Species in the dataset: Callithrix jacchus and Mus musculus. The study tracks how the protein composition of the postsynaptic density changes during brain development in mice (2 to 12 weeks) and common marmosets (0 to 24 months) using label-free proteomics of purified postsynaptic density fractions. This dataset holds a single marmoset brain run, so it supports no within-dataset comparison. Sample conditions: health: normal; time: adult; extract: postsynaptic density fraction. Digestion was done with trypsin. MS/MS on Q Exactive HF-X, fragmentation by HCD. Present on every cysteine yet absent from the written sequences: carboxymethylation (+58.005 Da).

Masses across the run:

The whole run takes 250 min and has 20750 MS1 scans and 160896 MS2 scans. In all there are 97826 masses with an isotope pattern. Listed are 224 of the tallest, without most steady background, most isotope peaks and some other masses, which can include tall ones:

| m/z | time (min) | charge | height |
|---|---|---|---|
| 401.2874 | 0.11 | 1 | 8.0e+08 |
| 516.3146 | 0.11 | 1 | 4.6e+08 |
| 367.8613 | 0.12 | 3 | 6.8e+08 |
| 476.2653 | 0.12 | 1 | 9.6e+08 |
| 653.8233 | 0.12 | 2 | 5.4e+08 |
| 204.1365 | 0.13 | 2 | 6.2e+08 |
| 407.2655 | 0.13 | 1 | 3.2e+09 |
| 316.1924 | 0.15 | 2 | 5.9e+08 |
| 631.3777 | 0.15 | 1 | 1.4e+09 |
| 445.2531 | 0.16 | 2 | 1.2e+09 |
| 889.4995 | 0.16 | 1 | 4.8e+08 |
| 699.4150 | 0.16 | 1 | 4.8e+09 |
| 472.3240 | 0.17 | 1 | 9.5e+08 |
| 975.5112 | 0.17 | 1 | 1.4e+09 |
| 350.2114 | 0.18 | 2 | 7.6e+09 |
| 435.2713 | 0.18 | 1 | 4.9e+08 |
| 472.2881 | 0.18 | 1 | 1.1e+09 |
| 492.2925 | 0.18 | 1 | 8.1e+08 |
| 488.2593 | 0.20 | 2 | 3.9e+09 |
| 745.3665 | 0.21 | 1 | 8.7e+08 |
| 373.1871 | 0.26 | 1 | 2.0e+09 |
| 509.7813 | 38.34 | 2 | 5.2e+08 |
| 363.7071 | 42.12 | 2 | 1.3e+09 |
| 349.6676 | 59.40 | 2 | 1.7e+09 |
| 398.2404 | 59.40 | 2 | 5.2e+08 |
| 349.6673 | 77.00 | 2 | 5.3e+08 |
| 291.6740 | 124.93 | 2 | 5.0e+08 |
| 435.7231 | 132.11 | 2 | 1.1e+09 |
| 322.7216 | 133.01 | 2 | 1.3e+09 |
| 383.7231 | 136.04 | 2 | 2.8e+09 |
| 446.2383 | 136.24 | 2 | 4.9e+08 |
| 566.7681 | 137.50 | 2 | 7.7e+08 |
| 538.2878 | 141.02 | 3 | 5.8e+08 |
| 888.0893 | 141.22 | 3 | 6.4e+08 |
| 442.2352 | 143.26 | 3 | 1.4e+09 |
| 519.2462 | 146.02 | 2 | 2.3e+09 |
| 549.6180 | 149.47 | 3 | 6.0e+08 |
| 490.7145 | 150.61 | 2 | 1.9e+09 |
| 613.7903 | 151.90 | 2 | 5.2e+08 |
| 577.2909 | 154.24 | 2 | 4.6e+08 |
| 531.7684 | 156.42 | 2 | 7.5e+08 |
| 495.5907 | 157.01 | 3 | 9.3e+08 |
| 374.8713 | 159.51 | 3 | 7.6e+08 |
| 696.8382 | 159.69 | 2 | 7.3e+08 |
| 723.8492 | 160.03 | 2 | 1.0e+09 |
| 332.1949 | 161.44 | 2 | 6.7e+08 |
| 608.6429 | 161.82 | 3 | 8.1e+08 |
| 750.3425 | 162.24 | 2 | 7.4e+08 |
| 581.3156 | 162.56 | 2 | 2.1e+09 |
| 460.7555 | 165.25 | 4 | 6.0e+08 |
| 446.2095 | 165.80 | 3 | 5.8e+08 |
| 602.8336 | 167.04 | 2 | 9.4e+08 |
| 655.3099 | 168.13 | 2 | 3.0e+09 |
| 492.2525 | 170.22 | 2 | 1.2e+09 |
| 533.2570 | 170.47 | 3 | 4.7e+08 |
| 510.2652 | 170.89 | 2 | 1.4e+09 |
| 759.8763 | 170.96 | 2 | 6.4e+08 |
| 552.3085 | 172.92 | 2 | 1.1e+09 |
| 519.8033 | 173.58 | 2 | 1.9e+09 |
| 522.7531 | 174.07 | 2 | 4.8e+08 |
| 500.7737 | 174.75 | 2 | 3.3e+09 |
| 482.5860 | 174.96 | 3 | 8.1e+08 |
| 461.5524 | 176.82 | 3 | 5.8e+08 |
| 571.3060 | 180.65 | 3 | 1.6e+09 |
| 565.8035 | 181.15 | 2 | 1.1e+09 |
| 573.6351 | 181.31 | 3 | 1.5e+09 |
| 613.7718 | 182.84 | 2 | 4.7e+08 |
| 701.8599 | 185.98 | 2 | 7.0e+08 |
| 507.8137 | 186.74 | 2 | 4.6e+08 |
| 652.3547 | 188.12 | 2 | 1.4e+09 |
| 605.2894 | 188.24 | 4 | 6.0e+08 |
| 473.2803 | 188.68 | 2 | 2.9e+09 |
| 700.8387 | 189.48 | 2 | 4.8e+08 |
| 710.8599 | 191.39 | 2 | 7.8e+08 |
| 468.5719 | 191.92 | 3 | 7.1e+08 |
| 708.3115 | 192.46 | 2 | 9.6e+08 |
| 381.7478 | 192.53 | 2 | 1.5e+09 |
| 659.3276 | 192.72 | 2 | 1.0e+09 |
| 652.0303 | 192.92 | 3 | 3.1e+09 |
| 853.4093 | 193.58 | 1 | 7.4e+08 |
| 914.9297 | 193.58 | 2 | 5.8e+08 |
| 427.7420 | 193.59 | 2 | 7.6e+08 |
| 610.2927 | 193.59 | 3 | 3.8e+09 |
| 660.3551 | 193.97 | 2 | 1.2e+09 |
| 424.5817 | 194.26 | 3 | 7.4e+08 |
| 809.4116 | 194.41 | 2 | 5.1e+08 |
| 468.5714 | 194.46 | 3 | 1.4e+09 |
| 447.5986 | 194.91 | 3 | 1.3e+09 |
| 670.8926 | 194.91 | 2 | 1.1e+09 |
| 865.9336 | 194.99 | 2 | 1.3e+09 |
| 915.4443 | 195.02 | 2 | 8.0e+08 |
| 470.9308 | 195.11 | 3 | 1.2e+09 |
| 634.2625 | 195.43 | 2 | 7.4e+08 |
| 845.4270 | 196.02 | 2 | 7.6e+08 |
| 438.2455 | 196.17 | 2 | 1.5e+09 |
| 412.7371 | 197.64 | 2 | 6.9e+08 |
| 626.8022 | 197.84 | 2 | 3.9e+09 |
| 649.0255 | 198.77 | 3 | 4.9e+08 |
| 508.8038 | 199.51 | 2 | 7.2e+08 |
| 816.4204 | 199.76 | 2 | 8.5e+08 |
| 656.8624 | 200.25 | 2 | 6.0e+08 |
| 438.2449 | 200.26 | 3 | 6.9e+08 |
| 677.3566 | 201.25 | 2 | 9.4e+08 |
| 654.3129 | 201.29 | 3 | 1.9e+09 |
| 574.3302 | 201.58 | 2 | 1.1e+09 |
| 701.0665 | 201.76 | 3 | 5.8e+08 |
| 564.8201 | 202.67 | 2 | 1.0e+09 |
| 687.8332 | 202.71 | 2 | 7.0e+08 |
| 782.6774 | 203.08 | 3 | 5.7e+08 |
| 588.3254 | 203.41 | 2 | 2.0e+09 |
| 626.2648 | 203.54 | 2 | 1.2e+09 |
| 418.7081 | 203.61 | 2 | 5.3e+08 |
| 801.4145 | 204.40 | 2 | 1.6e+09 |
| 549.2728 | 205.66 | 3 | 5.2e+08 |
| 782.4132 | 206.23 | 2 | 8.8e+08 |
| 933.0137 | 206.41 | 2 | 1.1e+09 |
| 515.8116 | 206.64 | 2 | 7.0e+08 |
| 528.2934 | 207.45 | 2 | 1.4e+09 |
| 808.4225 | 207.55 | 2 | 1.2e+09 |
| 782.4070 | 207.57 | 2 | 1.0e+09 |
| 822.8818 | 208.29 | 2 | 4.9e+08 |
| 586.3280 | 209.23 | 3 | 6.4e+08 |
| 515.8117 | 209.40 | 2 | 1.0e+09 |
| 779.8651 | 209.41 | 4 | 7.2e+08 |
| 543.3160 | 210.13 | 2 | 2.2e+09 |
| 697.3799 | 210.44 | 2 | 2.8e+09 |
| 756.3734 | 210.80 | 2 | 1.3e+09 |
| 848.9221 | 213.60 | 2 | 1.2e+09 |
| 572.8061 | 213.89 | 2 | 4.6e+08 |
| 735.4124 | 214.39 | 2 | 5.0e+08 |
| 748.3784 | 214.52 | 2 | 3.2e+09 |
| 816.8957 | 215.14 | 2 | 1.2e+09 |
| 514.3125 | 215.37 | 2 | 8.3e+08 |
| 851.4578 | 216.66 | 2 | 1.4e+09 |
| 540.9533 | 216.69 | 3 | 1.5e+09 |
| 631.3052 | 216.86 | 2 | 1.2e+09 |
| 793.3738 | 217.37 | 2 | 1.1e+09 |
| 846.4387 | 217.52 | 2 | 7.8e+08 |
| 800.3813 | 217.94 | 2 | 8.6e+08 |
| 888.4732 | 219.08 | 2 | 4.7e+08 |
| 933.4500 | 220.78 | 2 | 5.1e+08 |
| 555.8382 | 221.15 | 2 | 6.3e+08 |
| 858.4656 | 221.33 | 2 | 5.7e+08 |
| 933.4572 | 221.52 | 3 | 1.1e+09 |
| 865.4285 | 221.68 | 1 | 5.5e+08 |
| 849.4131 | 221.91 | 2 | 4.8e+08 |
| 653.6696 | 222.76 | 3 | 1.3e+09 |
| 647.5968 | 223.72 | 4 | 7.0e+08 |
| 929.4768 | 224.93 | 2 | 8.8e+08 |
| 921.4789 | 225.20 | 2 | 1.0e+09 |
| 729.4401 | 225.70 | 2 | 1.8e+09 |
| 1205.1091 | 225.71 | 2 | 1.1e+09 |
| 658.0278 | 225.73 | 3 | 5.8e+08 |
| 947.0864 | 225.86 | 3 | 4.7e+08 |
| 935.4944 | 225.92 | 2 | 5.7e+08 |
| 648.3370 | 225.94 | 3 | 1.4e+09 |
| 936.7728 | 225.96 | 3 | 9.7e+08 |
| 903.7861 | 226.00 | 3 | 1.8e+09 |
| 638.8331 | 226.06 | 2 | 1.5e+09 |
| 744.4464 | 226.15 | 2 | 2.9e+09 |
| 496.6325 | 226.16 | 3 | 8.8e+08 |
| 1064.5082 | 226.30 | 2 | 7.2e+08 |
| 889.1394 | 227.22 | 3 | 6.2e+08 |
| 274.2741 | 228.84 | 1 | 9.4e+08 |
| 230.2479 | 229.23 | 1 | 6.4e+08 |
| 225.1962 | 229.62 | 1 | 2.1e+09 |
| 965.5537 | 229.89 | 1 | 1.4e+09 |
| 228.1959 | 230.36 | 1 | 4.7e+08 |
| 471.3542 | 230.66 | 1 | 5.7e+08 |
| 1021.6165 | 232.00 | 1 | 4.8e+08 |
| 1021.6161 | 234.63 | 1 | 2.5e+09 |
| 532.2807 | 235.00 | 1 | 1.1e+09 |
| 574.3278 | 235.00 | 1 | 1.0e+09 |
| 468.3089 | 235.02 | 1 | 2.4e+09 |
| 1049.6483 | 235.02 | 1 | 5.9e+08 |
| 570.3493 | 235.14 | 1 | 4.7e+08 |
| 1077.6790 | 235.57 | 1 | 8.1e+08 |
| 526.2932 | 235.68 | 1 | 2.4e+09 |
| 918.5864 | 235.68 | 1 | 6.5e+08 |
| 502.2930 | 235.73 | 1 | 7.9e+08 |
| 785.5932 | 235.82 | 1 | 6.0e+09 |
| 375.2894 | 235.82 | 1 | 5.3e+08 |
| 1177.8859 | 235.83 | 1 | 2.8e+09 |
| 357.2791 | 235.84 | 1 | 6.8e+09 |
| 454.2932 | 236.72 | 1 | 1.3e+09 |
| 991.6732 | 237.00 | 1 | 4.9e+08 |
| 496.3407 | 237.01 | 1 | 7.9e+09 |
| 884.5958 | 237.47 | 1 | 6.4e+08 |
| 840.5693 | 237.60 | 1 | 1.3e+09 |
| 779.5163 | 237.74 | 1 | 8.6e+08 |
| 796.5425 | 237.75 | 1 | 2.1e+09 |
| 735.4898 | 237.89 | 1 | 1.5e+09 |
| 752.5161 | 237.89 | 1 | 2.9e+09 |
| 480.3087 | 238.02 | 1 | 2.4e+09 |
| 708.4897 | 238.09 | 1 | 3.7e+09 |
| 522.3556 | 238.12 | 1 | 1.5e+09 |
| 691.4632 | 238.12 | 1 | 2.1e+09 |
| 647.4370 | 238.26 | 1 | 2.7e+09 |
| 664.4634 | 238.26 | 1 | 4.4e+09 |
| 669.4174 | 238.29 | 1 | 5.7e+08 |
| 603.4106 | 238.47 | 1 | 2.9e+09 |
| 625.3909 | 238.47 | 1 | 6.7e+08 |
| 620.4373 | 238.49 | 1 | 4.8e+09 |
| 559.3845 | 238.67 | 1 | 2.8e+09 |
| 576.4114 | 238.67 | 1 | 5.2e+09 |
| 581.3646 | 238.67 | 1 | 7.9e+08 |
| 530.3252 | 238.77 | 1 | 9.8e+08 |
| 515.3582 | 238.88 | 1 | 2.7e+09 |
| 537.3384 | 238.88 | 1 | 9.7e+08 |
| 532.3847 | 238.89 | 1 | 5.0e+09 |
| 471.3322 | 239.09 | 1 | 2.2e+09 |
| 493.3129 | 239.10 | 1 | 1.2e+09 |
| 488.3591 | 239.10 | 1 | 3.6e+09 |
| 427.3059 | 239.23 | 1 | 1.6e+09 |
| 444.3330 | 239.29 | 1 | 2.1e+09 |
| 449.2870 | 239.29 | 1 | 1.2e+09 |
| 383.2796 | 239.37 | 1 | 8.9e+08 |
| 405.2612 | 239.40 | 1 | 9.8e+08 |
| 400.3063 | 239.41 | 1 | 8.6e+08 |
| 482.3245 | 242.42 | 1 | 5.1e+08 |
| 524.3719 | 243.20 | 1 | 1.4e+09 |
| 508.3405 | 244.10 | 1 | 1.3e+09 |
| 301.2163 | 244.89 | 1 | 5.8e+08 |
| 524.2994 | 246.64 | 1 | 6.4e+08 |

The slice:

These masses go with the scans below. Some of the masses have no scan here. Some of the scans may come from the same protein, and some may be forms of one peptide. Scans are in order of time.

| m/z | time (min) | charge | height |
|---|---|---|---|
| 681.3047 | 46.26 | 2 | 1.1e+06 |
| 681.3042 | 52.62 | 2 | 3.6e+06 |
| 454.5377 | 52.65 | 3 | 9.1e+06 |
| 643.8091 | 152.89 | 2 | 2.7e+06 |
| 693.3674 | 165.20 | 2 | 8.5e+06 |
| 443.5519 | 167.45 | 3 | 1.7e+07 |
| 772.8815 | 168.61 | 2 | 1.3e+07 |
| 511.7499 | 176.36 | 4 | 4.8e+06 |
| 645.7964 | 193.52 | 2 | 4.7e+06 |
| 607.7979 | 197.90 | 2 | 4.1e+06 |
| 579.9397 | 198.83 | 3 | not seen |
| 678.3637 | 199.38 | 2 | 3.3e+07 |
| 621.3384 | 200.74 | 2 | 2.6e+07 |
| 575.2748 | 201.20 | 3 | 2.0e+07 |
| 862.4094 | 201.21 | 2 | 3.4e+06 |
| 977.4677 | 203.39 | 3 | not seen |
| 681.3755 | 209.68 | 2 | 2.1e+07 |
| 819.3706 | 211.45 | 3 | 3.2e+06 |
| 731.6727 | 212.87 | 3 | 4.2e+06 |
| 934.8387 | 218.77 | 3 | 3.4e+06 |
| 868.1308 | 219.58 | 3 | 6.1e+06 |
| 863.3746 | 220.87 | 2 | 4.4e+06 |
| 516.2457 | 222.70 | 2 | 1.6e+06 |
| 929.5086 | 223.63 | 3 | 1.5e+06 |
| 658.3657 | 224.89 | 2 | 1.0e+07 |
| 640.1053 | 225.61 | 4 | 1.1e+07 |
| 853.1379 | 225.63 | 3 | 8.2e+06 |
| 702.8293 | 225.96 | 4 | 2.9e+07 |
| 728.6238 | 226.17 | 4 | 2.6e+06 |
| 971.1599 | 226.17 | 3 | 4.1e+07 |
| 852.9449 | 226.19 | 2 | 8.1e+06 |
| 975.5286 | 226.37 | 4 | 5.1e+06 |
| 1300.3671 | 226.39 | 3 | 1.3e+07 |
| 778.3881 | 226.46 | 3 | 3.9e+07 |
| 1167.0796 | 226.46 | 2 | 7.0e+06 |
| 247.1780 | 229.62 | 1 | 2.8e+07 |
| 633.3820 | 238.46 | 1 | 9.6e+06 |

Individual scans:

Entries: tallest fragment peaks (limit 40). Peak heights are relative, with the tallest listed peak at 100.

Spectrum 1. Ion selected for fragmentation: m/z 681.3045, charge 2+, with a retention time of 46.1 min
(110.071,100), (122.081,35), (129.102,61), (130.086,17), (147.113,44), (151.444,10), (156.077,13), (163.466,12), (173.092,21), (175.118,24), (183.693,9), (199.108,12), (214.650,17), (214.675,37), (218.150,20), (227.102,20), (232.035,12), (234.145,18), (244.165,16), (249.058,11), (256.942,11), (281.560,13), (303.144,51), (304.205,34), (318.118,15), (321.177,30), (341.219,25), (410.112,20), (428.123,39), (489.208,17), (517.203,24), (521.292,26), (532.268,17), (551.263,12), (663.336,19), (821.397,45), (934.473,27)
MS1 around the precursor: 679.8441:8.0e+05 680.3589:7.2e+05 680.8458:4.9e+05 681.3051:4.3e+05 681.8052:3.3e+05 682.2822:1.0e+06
Candidate: ECHLNADTVSSK (firm)
Protein: AP-2 complex subunit beta (Ap2b1, Q9DBG3, Mus musculus)
Labelled peaks: 147.113 -> y1; 234.145 -> y2; 321.177 -> y3; 521.292 -> y5; 821.397 -> y8; 934.473 -> y9; 428.123 -> b3; 129.102 -> y1-18; 130.086 -> y1-17; 410.112 -> b3-18; 110.071 -> H immonium

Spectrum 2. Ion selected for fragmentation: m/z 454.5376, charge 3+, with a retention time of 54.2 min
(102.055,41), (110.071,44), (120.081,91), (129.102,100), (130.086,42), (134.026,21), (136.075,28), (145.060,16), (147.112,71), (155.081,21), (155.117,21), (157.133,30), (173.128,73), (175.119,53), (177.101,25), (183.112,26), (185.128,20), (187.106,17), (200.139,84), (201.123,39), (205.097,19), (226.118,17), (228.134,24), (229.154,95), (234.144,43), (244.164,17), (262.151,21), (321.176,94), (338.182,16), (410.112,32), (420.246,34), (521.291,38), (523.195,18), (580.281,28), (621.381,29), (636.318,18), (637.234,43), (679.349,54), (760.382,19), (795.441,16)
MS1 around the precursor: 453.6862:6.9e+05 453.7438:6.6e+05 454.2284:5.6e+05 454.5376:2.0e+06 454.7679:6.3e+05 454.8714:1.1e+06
Same neutral mass as scan 1, in a different charge state, but 8 min later. The peaks in common include scan 1's y1, y2, y3 and y5.
Candidate: ECHLNADTVSSK (firm)
Protein: AP-2 complex subunit beta (Ap2b1, Q9DBG3, Mus musculus)
Labelled peaks: 147.112 -> y1; 234.144 -> y2; 321.176 -> y3; 420.246 -> y4; 521.291 -> y5; 636.318 -> y6; 129.102 -> y1-18; 130.086 -> y1-17; 410.112 -> b3-18; 523.195 -> b4-18; 637.234 -> b5-18; 102.055 -> a1; 110.071 -> H immonium

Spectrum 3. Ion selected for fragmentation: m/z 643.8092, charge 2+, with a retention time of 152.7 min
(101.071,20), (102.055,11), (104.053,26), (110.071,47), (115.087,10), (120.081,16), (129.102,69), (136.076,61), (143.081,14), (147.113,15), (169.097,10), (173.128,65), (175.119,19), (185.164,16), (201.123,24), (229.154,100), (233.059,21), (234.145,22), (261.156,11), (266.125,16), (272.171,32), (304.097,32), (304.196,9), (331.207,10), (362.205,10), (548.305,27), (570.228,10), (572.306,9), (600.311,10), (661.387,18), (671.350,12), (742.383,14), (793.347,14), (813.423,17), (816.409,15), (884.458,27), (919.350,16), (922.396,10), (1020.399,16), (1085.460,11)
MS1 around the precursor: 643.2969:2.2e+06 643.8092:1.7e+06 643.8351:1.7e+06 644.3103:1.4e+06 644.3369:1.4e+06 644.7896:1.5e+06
Candidate: CAAVAAAAAAGEPR (firm)
Protein: Kinase (ITPKA, A0A8J8Y0A8)
Labelled peaks: 175.119 -> y1; 272.171 -> y2; 600.311 -> y6; 671.350 -> y7; 742.383 -> y8; 813.423 -> y9; 884.458 -> y10; 233.059 -> b2; 304.097 -> b3; 102.055 -> E immonium

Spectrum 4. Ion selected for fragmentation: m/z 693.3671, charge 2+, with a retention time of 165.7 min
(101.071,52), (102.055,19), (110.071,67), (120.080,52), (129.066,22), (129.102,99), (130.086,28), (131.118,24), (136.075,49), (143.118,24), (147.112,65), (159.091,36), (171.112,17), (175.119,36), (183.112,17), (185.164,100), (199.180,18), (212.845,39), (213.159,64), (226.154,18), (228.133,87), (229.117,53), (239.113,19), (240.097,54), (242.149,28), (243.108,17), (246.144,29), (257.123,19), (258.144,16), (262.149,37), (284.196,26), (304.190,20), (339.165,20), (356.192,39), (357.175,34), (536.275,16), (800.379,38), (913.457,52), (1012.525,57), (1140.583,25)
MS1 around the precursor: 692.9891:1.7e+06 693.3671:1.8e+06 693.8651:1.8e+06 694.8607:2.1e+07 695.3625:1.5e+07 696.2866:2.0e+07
Candidate: KPSETQELVQQV (good)
Protein: AP-2 complex subunit beta (Ap2b1, Q9DBG3, Mus musculus)
Labelled peaks: 246.144 -> y2; 226.154 -> b2; 800.379 -> b7; 913.457 -> b8; 1012.525 -> b9; 1140.583 -> b10; 228.133 -> y2-18; 229.117 -> y2-17; 356.192 -> y3-18; 357.175 -> y3-17; 101.071 -> Q immonium; 102.055 -> E immonium

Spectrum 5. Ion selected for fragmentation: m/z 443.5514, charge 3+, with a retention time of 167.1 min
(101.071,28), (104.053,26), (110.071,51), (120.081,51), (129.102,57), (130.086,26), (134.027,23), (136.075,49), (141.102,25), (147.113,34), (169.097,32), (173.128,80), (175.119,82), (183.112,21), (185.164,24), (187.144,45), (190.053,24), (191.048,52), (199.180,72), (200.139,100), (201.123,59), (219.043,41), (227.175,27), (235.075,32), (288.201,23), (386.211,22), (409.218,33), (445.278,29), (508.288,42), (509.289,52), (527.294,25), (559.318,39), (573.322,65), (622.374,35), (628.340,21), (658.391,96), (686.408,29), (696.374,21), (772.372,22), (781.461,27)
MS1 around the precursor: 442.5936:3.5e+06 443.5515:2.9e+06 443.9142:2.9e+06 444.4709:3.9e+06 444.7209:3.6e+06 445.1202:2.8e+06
Candidate: GCVPAFHGVVER (good)
Protein: Kinase (ITPKA, A0A8J8Y0A8)
Labelled peaks: 175.119 -> y1; 559.318 -> y5; 696.374 -> y6; 219.043 -> b2; 191.048 -> a2; 110.071 -> H immonium; 120.081 -> F immonium

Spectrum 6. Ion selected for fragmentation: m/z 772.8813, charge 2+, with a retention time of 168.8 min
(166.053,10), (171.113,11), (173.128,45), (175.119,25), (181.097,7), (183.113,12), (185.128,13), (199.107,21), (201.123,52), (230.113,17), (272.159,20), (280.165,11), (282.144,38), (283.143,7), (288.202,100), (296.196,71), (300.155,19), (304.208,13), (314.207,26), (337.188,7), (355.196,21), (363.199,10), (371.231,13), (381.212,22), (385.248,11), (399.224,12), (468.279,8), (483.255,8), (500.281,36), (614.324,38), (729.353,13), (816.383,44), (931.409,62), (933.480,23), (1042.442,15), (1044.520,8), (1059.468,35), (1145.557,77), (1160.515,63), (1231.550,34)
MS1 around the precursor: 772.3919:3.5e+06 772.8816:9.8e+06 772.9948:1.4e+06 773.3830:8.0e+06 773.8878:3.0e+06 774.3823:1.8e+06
Candidate: LSLATQDSDNPDLR (firm)
Protein: AP-2 complex subunit beta (Ap2b1, Q9DBG3, Mus musculus) (or a close relative)
Labelled peaks: 175.119 -> y1; 288.202 -> y2; 500.281 -> y4; 614.324 -> y5; 729.353 -> y6; 816.383 -> y7; 931.409 -> y8; 1059.468 -> y9; 1160.515 -> y10; 1231.550 -> y11; 201.123 -> b2; 314.207 -> b3; 483.255 -> y4-17; 1042.442 -> y9-17; 183.113 -> b2-18; 296.196 -> b3-18; 468.279 -> b5-18; 173.128 -> a2; 185.128 -> int. LA; 230.113 -> int. TQ; 272.159 -> int. SLA

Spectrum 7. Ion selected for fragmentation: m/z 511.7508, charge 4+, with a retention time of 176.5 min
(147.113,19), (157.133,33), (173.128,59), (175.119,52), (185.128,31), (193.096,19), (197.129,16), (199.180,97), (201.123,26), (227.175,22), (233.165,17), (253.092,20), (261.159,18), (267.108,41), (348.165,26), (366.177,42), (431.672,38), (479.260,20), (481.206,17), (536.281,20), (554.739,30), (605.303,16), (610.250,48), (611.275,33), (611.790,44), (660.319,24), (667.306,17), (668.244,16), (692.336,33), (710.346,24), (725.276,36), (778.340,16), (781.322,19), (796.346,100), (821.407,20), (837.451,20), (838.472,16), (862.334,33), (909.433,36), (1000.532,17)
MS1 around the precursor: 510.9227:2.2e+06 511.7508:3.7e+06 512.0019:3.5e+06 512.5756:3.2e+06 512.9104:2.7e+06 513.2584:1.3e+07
Candidate: HEVIGSSLLFVHDHCHR (firm)
Protein: Kinase (ITPKA, A0A8J8Y0A8)
Labelled peaks: 175.119 -> y1; 610.250 -> y4; 725.276 -> y5; 862.334 -> y6; 431.672 -> y6(2+); 481.206 -> y7(2+); 554.739 -> y8(2+); 611.275 -> y9(2+); 267.108 -> b2; 366.177 -> b3; 479.260 -> b4; 536.281 -> b5; 710.346 -> b7; 348.165 -> b3-18; 605.303 -> b6-18; 692.336 -> b7-18; 173.128 -> int. SL-28; 199.180 -> int. LL-28; 201.123 -> int. SL; 227.175 -> int. LL; 233.165 -> int. LF-28; 253.092 -> int. HD; 261.159 -> int. LF

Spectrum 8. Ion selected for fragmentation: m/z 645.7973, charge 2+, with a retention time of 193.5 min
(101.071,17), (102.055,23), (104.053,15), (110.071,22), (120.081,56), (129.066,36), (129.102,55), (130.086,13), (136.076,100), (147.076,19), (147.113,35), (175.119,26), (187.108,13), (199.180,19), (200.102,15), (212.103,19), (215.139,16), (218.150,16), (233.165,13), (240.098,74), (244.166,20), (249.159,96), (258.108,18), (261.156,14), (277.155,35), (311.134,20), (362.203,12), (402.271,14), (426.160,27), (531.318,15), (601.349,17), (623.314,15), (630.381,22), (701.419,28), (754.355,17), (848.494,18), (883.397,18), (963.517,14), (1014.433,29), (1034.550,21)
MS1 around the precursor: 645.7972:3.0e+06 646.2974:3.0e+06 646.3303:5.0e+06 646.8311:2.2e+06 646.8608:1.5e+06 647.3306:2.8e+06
Candidate: IYMEMNFTNK (firm)
Protein: AP-2 complex subunit beta (Ap2b1, Q9DBG3, Mus musculus)
Labelled peaks: 147.113 -> y1; 261.156 -> y2; 362.203 -> y3; 623.314 -> y5; 754.355 -> y6; 883.397 -> y7; 1014.433 -> y8; 277.155 -> b2; 129.102 -> y1-18; 130.086 -> y1-17; 249.159 -> a2; 102.055 -> E immonium; 104.053 -> M immonium; 120.081 -> F immonium; 136.076 -> Y immonium

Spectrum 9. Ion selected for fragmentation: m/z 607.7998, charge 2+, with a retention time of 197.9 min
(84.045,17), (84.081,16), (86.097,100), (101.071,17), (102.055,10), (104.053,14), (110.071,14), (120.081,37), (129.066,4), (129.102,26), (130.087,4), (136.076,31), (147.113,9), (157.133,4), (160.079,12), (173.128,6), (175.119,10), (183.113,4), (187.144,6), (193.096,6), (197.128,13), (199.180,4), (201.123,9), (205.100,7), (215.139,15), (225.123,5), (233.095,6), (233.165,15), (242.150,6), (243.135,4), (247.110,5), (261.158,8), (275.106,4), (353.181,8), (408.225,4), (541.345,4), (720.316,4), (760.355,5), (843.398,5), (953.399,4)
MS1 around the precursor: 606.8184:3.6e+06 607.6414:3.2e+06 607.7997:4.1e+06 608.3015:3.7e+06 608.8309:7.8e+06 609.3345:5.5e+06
Candidate: MTDFAIQFNK (tentative)
Protein: AP-2 complex subunit beta (Ap2b1, Q9DBG3, Mus musculus), if the peptide is right
Labelled peaks: 147.113 -> y1; 261.158 -> y2; 408.225 -> y3; 233.095 -> b2; 129.102 -> y1-18; 130.087 -> y1-17; 205.100 -> a2; 84.045 -> Q-17 immonium; 84.081 -> K-17 immonium; 86.097 -> L/I immonium; 101.071 -> Q immonium; 104.053 -> M immonium; 120.081 -> F immonium

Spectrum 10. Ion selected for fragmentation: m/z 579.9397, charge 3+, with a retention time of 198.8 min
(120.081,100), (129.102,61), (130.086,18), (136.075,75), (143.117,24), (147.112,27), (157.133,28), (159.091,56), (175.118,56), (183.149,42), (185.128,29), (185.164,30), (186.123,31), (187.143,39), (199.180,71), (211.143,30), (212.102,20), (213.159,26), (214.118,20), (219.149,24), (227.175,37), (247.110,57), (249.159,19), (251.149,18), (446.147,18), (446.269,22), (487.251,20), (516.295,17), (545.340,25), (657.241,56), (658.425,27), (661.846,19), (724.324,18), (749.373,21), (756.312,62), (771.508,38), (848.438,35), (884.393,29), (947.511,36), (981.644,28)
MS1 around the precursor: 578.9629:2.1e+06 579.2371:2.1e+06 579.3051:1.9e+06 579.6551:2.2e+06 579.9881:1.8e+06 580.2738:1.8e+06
Candidate: ILALCM[+15.9949]GNHELYMR (tentative); alternatively ILALCMGNHELYM[+15.9949]R (speculative)
Protein: Radixin (RDX, F6RLQ7) (or a close relative), if the peptide is right
Labelled peaks for the first candidate: 175.118 -> y1; 756.312 -> y12(2+); 227.175 -> b2; 724.324 -> y12-64(2+); 199.180 -> a2; 136.075 -> Y immonium

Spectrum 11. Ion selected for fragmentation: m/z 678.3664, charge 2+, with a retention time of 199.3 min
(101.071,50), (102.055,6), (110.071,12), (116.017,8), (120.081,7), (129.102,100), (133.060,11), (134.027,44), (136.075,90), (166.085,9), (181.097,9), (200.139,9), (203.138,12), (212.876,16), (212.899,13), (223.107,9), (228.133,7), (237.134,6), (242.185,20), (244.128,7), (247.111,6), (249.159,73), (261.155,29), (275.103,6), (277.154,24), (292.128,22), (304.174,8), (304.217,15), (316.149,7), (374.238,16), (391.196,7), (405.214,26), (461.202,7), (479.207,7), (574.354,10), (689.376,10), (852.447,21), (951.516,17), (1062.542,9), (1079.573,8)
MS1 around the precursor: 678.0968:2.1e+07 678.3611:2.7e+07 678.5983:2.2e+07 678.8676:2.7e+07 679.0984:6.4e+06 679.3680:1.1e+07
Candidate: IYQVYDSILKN (firm)
Protein: AP-2 complex subunit beta (Ap2b1, Q9DBG3, Mus musculus)
Labelled peaks: 133.060 -> y1; 261.155 -> y2; 374.238 -> y3; 574.354 -> y5; 689.376 -> y6; 852.447 -> y7; 951.516 -> y8; 1079.573 -> y9; 277.154 -> b2; 405.214 -> b3; 244.128 -> y2-17; 1062.542 -> y9-17; 249.159 -> a2; 200.139 -> int. QV-28; 228.133 -> int. QV; 242.185 -> int. LK; 292.128 -> int. YQ; 316.149 -> int. DSI; 391.196 -> int. YQV; 101.071 -> Q immonium; 136.075 -> Y immonium

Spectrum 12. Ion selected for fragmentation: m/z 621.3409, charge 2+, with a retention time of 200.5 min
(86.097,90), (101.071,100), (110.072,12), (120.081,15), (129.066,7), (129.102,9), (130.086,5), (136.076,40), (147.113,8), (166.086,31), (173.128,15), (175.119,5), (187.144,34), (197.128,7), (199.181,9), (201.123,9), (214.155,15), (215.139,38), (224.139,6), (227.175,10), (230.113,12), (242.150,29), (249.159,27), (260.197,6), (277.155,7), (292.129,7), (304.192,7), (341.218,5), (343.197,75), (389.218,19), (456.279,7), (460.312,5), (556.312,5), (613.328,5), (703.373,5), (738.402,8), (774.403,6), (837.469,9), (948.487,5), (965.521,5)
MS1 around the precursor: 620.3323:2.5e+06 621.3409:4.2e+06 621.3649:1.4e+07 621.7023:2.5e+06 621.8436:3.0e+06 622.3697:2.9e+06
Relative to scan 11, this peptide measures about 114.05 Da lighter. Recurring here: scan 11's b2. Moved by the same mass: scan 11's y5 to 460.312 (y4 here), y7 to 738.402 (y6 here), y8 to 837.469 (y7 here), y9 to 965.521 (y8 here).
Candidate: IYQVYDSILK (good)
Protein: AP-2 complex subunit beta (Ap2b1, Q9DBG3, Mus musculus)
Labelled peaks: 147.113 -> y1; 260.197 -> y2; 460.312 -> y4; 738.402 -> y6; 837.469 -> y7; 965.521 -> y8; 277.155 -> b2; 129.102 -> y1-18; 130.086 -> y1-17; 249.159 -> a2; 86.097 -> L/I immonium; 101.071 -> Q immonium; 136.076 -> Y immonium

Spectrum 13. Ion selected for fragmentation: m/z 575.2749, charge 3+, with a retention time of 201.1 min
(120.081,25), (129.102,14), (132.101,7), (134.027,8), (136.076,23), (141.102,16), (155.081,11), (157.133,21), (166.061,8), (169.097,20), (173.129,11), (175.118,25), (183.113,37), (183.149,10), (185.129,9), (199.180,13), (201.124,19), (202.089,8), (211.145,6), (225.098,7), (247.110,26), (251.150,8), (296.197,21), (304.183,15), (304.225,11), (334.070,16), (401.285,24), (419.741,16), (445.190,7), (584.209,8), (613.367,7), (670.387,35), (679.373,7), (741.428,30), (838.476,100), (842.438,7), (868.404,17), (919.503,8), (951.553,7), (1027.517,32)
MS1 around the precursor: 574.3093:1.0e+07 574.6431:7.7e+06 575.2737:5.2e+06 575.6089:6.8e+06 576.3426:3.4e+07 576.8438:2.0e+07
Candidate: ICGDIHGQYYDLLR (good)
Protein: Serine/threonine-protein phosphatase (PPP1CA, F7BFW2) (or a close relative)
Labelled peaks: 175.118 -> y1; 401.285 -> y3; 679.373 -> y5; 842.438 -> y6; 1027.517 -> y8; 247.110 -> a2; 334.070 -> int. CGD; 136.076 -> Y immonium

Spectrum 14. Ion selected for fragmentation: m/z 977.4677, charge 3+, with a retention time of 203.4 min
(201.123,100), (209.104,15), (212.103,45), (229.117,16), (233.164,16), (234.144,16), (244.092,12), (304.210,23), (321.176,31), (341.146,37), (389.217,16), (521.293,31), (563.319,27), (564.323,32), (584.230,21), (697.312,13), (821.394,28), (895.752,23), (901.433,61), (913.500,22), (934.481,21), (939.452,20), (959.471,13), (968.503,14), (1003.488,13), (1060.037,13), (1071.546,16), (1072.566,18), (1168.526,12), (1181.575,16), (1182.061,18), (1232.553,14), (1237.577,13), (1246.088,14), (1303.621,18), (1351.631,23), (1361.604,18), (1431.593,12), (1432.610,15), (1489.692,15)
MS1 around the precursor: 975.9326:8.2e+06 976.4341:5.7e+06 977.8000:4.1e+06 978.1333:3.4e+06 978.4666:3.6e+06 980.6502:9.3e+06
Compared with scan 1, the neutral mass is about 1568.79 Da heavier. Shared peaks include that scan's y2, y3, y5, y8 and y9.
Candidate: DIPNENELQFQIKECHLNADTVSSK (firm)
Protein: AP-2 complex subunit beta (Ap2b1, Q9DBG3, Mus musculus)
Labelled peaks: 234.144 -> y2; 321.176 -> y3; 521.293 -> y5; 821.394 -> y8; 934.481 -> y9; 1071.546 -> y10; 1232.553 -> y11; 1361.604 -> y12; 1489.692 -> y13; 939.452 -> y16(2+); 1003.488 -> y17(2+); 1060.037 -> y18(2+); 1181.575 -> y20(2+); 1246.088 -> y21(2+); 1351.631 -> y23(2+); 901.433 -> y23(3+); 229.117 -> b2; 1237.577 -> y21-17(2+); 201.123 -> a2; 212.103 -> int. PN; 244.092 -> int. NE; 341.146 -> int. PNE; 389.217 -> int. LQF; 584.230 -> int. PNENE; 697.312 -> int. PNENEL

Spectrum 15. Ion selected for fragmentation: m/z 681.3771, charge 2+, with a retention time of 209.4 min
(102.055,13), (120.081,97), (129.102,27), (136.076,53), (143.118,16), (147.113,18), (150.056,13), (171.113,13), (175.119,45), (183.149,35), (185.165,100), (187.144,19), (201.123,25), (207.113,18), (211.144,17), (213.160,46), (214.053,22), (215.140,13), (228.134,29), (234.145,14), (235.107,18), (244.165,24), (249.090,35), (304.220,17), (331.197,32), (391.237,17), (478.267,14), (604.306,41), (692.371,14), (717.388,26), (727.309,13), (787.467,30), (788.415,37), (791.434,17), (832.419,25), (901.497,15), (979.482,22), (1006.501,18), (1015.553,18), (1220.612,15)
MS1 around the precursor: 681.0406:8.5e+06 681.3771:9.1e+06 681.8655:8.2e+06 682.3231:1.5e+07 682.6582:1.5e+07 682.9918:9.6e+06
Candidate: TM[+15.9949]VNLPVISPFK (good)
Protein: Kinase (ITPKA, A0A8J8Y0A8)
Labelled peaks: 147.113 -> y1; 391.237 -> y3; 478.267 -> y4; 787.467 -> y7; 249.090 -> b2; 129.102 -> y1-18; 120.081 -> F immonium

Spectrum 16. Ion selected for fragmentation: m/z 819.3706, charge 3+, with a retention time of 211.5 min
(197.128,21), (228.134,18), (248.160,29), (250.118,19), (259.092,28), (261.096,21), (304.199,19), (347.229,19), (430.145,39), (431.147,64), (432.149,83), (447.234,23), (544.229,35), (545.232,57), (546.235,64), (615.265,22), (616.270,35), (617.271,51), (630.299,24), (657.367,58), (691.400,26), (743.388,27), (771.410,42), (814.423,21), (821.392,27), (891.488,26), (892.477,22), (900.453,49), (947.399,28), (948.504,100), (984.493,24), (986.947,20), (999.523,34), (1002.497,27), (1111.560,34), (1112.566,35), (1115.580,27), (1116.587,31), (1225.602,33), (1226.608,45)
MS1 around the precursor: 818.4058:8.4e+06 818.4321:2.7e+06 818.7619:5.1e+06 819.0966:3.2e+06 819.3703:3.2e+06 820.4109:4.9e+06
Candidate: VLM[+15.9949]EDDDLYSCVVENPISQGR (good)
Protein: Hepatic and glial cell adhesion molecule (HEPACAM, F7EP19)
Labelled peaks: 447.234 -> y4; 657.367 -> y6; 771.410 -> y7; 900.453 -> y8; 999.523 -> y9; 630.299 -> y11(2+); 947.399 -> b8

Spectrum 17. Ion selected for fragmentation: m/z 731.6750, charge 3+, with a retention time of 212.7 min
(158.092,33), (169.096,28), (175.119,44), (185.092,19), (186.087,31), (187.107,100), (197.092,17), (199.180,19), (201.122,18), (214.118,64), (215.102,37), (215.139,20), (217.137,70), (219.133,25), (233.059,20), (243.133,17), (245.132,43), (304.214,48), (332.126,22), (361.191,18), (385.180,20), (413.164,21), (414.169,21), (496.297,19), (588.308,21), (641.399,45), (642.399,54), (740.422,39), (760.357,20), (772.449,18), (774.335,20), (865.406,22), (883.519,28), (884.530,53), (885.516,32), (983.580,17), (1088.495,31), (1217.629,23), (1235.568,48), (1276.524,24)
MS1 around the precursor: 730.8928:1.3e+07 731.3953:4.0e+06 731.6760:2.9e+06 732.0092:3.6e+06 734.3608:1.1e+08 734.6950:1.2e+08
Candidate: VNAEGSVDSVFSQVCTHLDK (tentative)
Protein: Adenylate kinase isoenzyme 1 (AK1, A0A8I3W691), if the peptide is right
Labelled peaks: 774.335 -> y6; 1088.495 -> y9; 1235.568 -> y10; 214.118 -> b2; 197.092 -> b2-17

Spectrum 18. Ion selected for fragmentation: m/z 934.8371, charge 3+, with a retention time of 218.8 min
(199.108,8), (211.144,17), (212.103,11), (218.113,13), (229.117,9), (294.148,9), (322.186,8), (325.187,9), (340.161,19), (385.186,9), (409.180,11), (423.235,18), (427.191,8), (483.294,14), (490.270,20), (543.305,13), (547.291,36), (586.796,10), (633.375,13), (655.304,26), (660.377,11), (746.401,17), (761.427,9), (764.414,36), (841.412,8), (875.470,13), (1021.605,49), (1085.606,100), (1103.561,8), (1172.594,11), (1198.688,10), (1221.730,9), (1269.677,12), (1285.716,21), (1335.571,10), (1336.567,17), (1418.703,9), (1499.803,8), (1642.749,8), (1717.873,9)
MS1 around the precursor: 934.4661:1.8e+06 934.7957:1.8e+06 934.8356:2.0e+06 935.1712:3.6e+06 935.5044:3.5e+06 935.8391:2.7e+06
Candidate: AIHTPLMPNQSIDVSLPLNTLGPVM[+15.9949]K (firm)
Protein: AP-2 complex subunit beta (Ap2b1, Q9DBG3, Mus musculus)
Labelled peaks: 294.148 -> y2; 490.270 -> y4; 547.291 -> y5; 660.377 -> y6; 761.427 -> y7; 875.470 -> y8; 1085.606 -> y10; 543.305 -> y10(2+); 1198.688 -> y11; 1285.716 -> y12; 1499.803 -> y14; 322.186 -> b3; 423.235 -> b4; 633.375 -> b6; 764.414 -> b7; 1103.561 -> b10; 1418.703 -> b13; 1717.873 -> b16; 483.294 -> y5-64; 1021.605 -> y10-64; 746.401 -> b7-18; 1172.594 -> b11-18; 586.796 -> b11-18(2+); 199.108 -> int. TP; 211.144 -> int. PL; 212.103 -> int. PN; 229.117 -> int. ID; 325.187 -> int. PLN; 340.161 -> int. PNQ; 427.191 -> int. PNQS; 655.304 -> int. PNQSID

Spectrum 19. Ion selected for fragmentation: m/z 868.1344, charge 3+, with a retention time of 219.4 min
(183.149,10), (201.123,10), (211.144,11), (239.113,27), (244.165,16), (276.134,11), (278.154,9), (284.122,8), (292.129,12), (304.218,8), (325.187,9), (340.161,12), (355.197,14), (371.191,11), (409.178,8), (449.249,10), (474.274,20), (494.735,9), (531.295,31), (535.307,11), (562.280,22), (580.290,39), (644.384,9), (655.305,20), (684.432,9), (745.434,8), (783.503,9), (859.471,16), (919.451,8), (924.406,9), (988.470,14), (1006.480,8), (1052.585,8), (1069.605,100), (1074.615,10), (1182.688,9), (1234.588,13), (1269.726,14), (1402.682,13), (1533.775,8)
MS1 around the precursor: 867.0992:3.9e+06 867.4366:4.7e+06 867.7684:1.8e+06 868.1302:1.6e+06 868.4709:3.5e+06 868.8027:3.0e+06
Candidate: HTPLMPNQSIDVSLPLNTLGPVMK (firm)
Protein: AP-2 complex subunit beta (Ap2b1, Q9DBG3, Mus musculus)
Labelled peaks: 278.154 -> y2; 474.274 -> y4; 531.295 -> y5; 644.384 -> y6; 745.434 -> y7; 859.471 -> y8; 1069.605 -> y10; 535.307 -> y10(2+); 1182.688 -> y11; 1269.726 -> y12; 239.113 -> b2; 449.249 -> b4; 580.290 -> b5; 919.451 -> b8; 1006.480 -> b9; 1234.588 -> b11; 1533.775 -> b14; 1052.585 -> y10-17; 562.280 -> b5-18; 988.470 -> b9-18; 494.735 -> b9-18(2+); 1402.682 -> b13-18; 183.149 -> int. PL-28; 201.123 -> int. SI; 211.144 -> int. PL; 325.187 -> int. PLN; 340.161 -> int. PNQ; 655.305 -> int. PNQSID

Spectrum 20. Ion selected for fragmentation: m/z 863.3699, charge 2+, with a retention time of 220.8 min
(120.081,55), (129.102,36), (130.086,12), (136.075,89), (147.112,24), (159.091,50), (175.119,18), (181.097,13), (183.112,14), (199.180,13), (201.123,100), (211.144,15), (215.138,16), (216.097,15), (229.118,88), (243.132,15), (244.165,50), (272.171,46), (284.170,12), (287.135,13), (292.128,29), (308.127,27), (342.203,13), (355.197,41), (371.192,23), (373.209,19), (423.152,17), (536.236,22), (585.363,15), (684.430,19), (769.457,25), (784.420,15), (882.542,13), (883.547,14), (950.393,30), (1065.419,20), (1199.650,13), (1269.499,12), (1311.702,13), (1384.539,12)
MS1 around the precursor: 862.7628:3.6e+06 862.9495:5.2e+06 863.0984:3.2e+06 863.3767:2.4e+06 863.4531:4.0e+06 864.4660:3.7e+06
Candidate: DLLDGFDGPCVLDCK (firm)
Protein: Kinase (ITPKA, A0A8J8Y0A8)
Labelled peaks: 147.112 -> y1; 308.127 -> y2; 423.152 -> y3; 536.236 -> y4; 950.393 -> y8; 1065.419 -> y9; 1269.499 -> y11; 1384.539 -> y12; 229.118 -> b2; 342.203 -> b3; 129.102 -> y1-18; 130.086 -> y1-17; 201.123 -> a2; 120.081 -> F immonium

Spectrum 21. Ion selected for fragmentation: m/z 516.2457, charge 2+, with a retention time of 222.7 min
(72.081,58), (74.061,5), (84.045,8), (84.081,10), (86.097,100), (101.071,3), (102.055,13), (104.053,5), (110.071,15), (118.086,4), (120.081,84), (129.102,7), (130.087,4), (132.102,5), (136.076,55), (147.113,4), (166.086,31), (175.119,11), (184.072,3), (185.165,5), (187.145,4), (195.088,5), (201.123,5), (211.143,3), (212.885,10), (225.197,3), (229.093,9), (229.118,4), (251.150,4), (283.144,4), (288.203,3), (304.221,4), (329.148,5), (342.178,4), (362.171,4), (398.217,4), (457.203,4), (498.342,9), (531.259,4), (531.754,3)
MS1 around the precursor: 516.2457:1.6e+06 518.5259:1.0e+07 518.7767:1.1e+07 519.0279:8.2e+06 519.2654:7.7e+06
Candidate: NNIDVFYF (tentative)
Protein: AP-2 complex subunit beta (Ap2b1, Q9DBG3, Mus musculus) (or a close relative), if the peptide is right
Labelled peaks: 166.086 -> y1; 329.148 -> y2; 229.093 -> b2; 342.178 -> b3; 457.203 -> b4; 201.123 -> int. ID-28; 229.118 -> int. ID; 362.171 -> int. DVF; 72.081 -> V immonium; 86.097 -> L/I immonium; 120.081 -> F immonium; 136.076 -> Y immonium

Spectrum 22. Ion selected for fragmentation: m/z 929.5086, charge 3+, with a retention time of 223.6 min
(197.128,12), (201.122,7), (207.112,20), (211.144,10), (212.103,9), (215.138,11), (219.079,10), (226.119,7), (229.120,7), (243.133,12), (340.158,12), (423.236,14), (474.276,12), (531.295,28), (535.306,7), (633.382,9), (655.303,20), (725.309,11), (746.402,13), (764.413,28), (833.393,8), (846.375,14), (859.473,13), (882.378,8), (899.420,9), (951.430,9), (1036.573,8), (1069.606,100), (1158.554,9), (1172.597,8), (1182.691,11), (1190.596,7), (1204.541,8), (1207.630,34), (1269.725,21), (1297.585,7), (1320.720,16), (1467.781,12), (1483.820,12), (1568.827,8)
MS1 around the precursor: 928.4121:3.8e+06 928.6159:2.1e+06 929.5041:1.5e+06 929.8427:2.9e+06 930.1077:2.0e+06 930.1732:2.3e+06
Compared with scan 18, the neutral mass is about 15.99 Da lighter. Recurring here: that scan's b4, b6 and b7. Shifted by that mass, divided by the ion's charge: scan 18's y4 to 474.276, y5 to 531.295, y8 to 859.473, y10 to 1069.606, y10(2+) to 535.306.
Candidate: AIHTPLMPNQSIDVSLPLNTLGPVMK (good)
Protein: AP-2 complex subunit beta (Ap2b1, Q9DBG3, Mus musculus)
Labelled peaks: 474.276 -> y4; 531.295 -> y5; 859.473 -> y8; 1069.606 -> y10; 535.306 -> y10(2+); 1182.691 -> y11; 1269.725 -> y12; 1483.820 -> y14; 423.236 -> b4; 633.382 -> b6; 764.413 -> b7; 1190.596 -> b11; 746.402 -> b7-18; 1172.597 -> b11-18; 197.128 -> int. PV; 201.122 -> int. SI; 211.144 -> int. PL; 212.103 -> int. PN; 215.138 -> int. TL; 229.120 -> int. ID; 655.303 -> int. PNQSID

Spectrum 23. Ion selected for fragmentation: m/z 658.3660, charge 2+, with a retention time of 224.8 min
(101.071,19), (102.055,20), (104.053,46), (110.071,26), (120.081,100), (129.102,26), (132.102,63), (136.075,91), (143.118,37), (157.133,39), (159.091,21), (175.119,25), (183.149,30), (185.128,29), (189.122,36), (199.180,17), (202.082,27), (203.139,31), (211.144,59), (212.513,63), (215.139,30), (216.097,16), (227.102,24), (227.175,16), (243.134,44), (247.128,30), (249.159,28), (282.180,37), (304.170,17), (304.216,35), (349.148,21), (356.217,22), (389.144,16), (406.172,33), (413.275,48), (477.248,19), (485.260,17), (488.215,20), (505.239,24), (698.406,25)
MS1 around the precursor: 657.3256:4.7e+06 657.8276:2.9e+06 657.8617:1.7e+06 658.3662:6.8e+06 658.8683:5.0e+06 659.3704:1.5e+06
Candidate: NSFGVIPSTPLAI (firm)
Protein: AP-2 complex subunit beta (Ap2b1, Q9DBG3, Mus musculus)
Labelled peaks: 132.102 -> y1; 203.139 -> y2; 413.275 -> y4; 698.406 -> y7; 202.082 -> b2; 349.148 -> b3; 406.172 -> b4; 505.239 -> b5; 185.128 -> y2-18; 389.144 -> b4-17; 488.215 -> b5-17; 477.248 -> a5; 282.180 -> int. PLA; 120.081 -> F immonium

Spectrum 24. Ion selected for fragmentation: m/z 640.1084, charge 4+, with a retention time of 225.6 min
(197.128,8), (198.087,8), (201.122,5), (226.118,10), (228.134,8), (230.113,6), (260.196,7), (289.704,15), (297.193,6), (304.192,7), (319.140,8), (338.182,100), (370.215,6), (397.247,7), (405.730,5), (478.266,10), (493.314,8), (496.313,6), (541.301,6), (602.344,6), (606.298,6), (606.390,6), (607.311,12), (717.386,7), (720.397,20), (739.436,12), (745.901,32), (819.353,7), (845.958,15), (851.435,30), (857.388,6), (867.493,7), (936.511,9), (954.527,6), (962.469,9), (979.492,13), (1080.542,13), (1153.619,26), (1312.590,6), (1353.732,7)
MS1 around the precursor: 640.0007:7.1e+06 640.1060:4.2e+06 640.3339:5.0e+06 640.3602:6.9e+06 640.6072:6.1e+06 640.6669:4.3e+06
Candidate: DKPVTVVQSIGTEIIGTLRPDYR (good)
Protein: Hepatic and glial cell adhesion molecule (HEPACAM, F7EP19)
Labelled peaks: 338.182 -> y2; 602.344 -> y10(2+); 717.386 -> y12(2+); 745.901 -> y13(2+); 845.958 -> y15(2+); 541.301 -> b5; 739.436 -> b7; 370.215 -> b7(2+); 867.493 -> b8; 954.527 -> b9; 226.118 -> b2-18; 936.511 -> b9-18; 197.128 -> int. PV; 201.122 -> int. VT; 228.134 -> int. VQ; 397.247 -> int. PVTV; 496.313 -> int. PVTVV

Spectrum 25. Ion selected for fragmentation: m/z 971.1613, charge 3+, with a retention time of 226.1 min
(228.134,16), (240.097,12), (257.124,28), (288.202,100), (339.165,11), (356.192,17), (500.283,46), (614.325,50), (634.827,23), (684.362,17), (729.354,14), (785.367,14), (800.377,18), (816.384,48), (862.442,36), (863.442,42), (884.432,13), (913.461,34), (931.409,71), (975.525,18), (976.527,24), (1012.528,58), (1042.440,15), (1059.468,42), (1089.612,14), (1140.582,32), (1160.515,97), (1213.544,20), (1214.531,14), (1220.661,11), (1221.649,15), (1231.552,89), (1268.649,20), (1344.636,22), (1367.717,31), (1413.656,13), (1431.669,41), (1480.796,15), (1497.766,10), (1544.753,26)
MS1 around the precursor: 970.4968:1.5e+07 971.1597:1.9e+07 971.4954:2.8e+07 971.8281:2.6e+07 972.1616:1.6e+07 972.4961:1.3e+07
Relative to scan 6, this peptide measures about 1366.71 Da heavier. The peaks in common include that scan's y4, y5, y6, y7, y8, y9, y10 and y11.
Candidate: KPSETQELVQQVLSLATQDSDNPDLR (firm)
Protein: AP-2 complex subunit beta (Ap2b1, Q9DBG3, Mus musculus)
Labelled peaks: 288.202 -> y2; 500.283 -> y4; 614.325 -> y5; 729.354 -> y6; 816.384 -> y7; 931.409 -> y8; 1059.468 -> y9; 1160.515 -> y10; 1231.552 -> y11; 1344.636 -> y12; 1431.669 -> y13; 1544.753 -> y14; 800.377 -> b7; 913.461 -> b8; 1012.528 -> b9; 1140.582 -> b10; 1268.649 -> b11; 634.827 -> b11(2+); 1367.717 -> b12; 684.362 -> b12(2+); 1480.796 -> b13; 1042.440 -> y9-17; 1213.544 -> y11-18; 1214.531 -> y11-17; 1413.656 -> y13-18; 228.134 -> int. VQ; 257.124 -> int. QQ; 356.192 -> int. VQQ

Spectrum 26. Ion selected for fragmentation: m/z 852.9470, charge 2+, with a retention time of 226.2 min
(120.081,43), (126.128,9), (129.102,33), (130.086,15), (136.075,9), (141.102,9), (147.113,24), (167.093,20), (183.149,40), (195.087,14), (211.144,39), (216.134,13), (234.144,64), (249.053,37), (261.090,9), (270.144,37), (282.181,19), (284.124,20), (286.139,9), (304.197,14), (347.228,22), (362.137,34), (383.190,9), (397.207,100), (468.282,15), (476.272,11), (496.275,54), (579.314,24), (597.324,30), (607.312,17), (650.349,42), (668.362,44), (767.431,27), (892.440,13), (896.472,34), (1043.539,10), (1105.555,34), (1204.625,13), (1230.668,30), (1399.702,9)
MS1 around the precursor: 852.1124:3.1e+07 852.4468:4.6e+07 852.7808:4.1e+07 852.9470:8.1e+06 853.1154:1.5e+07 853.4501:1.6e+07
Candidate: SCLIPLNVLFVEDGK (speculative); alternatively QAFQELQGDLVELSK (speculative)
Protein: AP-2 complex subunit beta (Ap2b1, Q9DBG3, Mus musculus), if the peptide is right
Labelled peaks for the first candidate: 147.113 -> y1; 1230.668 -> y11; 249.053 -> b2; 362.137 -> b3; 129.102 -> y1-18; 130.086 -> y1-17; 120.081 -> F immonium

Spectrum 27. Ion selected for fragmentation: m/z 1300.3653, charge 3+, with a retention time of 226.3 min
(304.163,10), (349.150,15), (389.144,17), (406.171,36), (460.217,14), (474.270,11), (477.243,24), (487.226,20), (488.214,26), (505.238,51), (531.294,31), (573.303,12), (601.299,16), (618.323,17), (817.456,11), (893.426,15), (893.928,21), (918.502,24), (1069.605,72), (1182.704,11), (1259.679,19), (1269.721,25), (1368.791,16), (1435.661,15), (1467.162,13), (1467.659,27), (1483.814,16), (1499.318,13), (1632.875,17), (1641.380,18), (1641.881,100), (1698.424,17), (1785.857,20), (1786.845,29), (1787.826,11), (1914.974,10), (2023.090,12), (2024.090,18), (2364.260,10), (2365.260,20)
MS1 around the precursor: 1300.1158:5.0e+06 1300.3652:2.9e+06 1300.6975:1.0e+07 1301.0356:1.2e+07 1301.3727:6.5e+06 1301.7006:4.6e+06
Relative to scan 22, the neutral mass is about 1112.57 Da heavier. The peaks in common include that scan's y4, y5, y10, y12 and y14.
Candidate: NSFGVIPSTPLAIHTPLMPNQSIDVSLPLNTLGPVMK (good)
Protein: AP-2 complex subunit beta (Ap2b1, Q9DBG3, Mus musculus)
Labelled peaks: 474.270 -> y4; 531.294 -> y5; 1069.605 -> y10; 1269.721 -> y12; 1368.791 -> y13; 1483.814 -> y14; 2023.090 -> y19; 2364.260 -> y22; 1641.380 -> y31(2+); 349.150 -> b3; 406.171 -> b4; 505.238 -> b5; 618.323 -> b6; 1632.875 -> b16; 389.144 -> b4-17; 487.226 -> b5-18; 488.214 -> b5-17; 601.299 -> b6-17; 477.243 -> a5; 304.163 -> int. FGV; 2024.090 -> y19 iso1; 2365.260 -> y22 iso1

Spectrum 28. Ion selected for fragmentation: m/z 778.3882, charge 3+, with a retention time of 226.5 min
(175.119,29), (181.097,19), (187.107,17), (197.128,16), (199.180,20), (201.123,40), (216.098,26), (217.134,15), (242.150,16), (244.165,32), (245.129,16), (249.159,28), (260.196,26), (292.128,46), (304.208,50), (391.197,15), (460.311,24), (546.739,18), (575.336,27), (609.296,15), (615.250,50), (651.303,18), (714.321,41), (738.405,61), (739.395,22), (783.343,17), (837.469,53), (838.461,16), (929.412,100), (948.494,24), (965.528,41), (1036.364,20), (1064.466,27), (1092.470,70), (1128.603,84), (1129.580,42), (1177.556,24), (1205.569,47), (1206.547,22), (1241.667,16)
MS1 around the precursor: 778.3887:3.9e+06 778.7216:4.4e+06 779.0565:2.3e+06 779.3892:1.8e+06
Against scan 12, this peptide measures about 1091.48 Da heavier. The peaks in common include scan 12's y2, y4, y6, y7 and y8.
Candidate: CRAPEVSQYIYQVYDSILK (firm)
Protein: AP-2 complex subunit beta (Ap2b1, Q9DBG3, Mus musculus)
Labelled peaks: 260.196 -> y2; 460.311 -> y4; 575.336 -> y5; 738.405 -> y6; 837.469 -> y7; 965.528 -> y8; 1128.603 -> y9; 1241.667 -> y10; 615.250 -> b5; 714.321 -> b6; 929.412 -> b8; 1092.470 -> b9; 546.739 -> b9(2+); 1205.569 -> b10; 948.494 -> y8-17; 783.343 -> b7-18; 1177.556 -> a10; 187.107 -> int. VS; 201.123 -> int. SI; 216.098 -> int. SQ; 292.128 -> int. QY; 391.197 -> int. YQV

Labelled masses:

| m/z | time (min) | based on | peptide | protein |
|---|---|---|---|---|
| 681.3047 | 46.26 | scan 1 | ECHLNADTVSSK | Ap2b1 |
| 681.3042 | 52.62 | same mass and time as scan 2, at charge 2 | ECHLNADTVSSK | Ap2b1 |
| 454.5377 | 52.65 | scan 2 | ECHLNADTVSSK | Ap2b1 |
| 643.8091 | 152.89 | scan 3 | CAAVAAAAAAGEPR | ITPKA |
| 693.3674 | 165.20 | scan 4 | KPSETQELVQQV | Ap2b1 |
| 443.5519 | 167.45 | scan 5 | GCVPAFHGVVER | ITPKA |
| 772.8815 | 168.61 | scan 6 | LSLATQDSDNPDLR | Ap2b1 (or a close relative) |
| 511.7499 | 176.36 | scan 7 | HEVIGSSLLFVHDHCHR | ITPKA |
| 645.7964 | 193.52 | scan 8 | IYMEMNFTNK | Ap2b1 |
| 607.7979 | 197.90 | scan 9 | MTDFAIQFNK (uncertain) | Ap2b1, if the peptide is right |
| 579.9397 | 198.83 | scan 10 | ILALCM[+15.9949]GNHELYMR (only a guess) | RDX (or a close relative), if the peptide is right |
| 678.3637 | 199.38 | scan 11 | IYQVYDSILKN | Ap2b1 |
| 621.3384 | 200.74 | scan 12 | IYQVYDSILK | Ap2b1 |
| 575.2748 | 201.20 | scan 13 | ICGDIHGQYYDLLR | PPP1CA (or a close relative) |
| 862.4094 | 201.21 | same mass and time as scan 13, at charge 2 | ICGDIHGQYYDLLR | PPP1CA (or a close relative) |
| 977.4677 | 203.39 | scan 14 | DIPNENELQFQIKECHLNADTVSSK | Ap2b1 |
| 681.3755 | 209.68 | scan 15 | TM[+15.9949]VNLPVISPFK | ITPKA |
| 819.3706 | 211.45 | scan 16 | VLM[+15.9949]EDDDLYSCVVENPISQGR | HEPACAM |
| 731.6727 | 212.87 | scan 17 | VNAEGSVDSVFSQVCTHLDK (uncertain) | AK1, if the peptide is right |
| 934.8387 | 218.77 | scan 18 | AIHTPLMPNQSIDVSLPLNTLGPVM[+15.9949]K | Ap2b1 |
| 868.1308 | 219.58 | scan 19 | HTPLMPNQSIDVSLPLNTLGPVMK | Ap2b1 |
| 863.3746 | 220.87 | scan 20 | DLLDGFDGPCVLDCK | ITPKA |
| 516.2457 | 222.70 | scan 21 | NNIDVFYF (only a guess) | Ap2b1 (or a close relative), if the peptide is right |
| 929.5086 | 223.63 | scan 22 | AIHTPLMPNQSIDVSLPLNTLGPVMK | Ap2b1 |
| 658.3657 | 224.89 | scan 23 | NSFGVIPSTPLAI | Ap2b1 |
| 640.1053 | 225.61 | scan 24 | DKPVTVVQSIGTEIIGTLRPDYR | HEPACAM |
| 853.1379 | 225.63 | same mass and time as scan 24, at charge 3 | DKPVTVVQSIGTEIIGTLRPDYR | HEPACAM |
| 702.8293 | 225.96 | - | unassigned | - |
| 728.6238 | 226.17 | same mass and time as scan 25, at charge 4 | KPSETQELVQQVLSLATQDSDNPDLR | Ap2b1 |
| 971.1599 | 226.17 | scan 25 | KPSETQELVQQVLSLATQDSDNPDLR | Ap2b1 |
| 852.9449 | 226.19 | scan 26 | SCLIPLNVLFVEDGK (only a guess) | Ap2b1, if the peptide is right |
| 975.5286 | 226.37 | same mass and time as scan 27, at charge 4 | NSFGVIPSTPLAIHTPLMPNQSIDVSLPLNTLGPVMK | Ap2b1 |
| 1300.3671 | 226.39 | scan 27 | NSFGVIPSTPLAIHTPLMPNQSIDVSLPLNTLGPVMK | Ap2b1 |
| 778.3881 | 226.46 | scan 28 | CRAPEVSQYIYQVYDSILK | Ap2b1 |
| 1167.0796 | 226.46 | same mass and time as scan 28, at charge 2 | CRAPEVSQYIYQVYDSILK | Ap2b1 |
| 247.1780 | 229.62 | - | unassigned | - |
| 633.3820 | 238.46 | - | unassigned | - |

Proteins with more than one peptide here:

- Scans 1, 2, 4, 6, 8, 11, 12, 14, 18, 19, 22, 23, 25, 27 and 28: 13 peptides of AP-2 complex subunit beta (Ap2b1, Q9DBG3, Mus musculus). These scans cover residues 495-520, 736-745, 760-796, 843-867 and 918-937 of its 937 residues. 1 of the peptides could also come from a close relative. Scans 9, 21 and 26 may belong here too.
- Scans 3, 5, 7, 15 and 20: 5 peptides of Kinase (ITPKA, A0A8J8Y0A8). These scans cover residues 196-209, 326-337, 383-394, 404-418 and 547-563 of its 615 residues.
- Scans 16 and 24: 2 peptides of Hepatic and glial cell adhesion molecule (HEPACAM, F7EP19). These scans cover residues 134-156 and 267-287 of its 476 residues.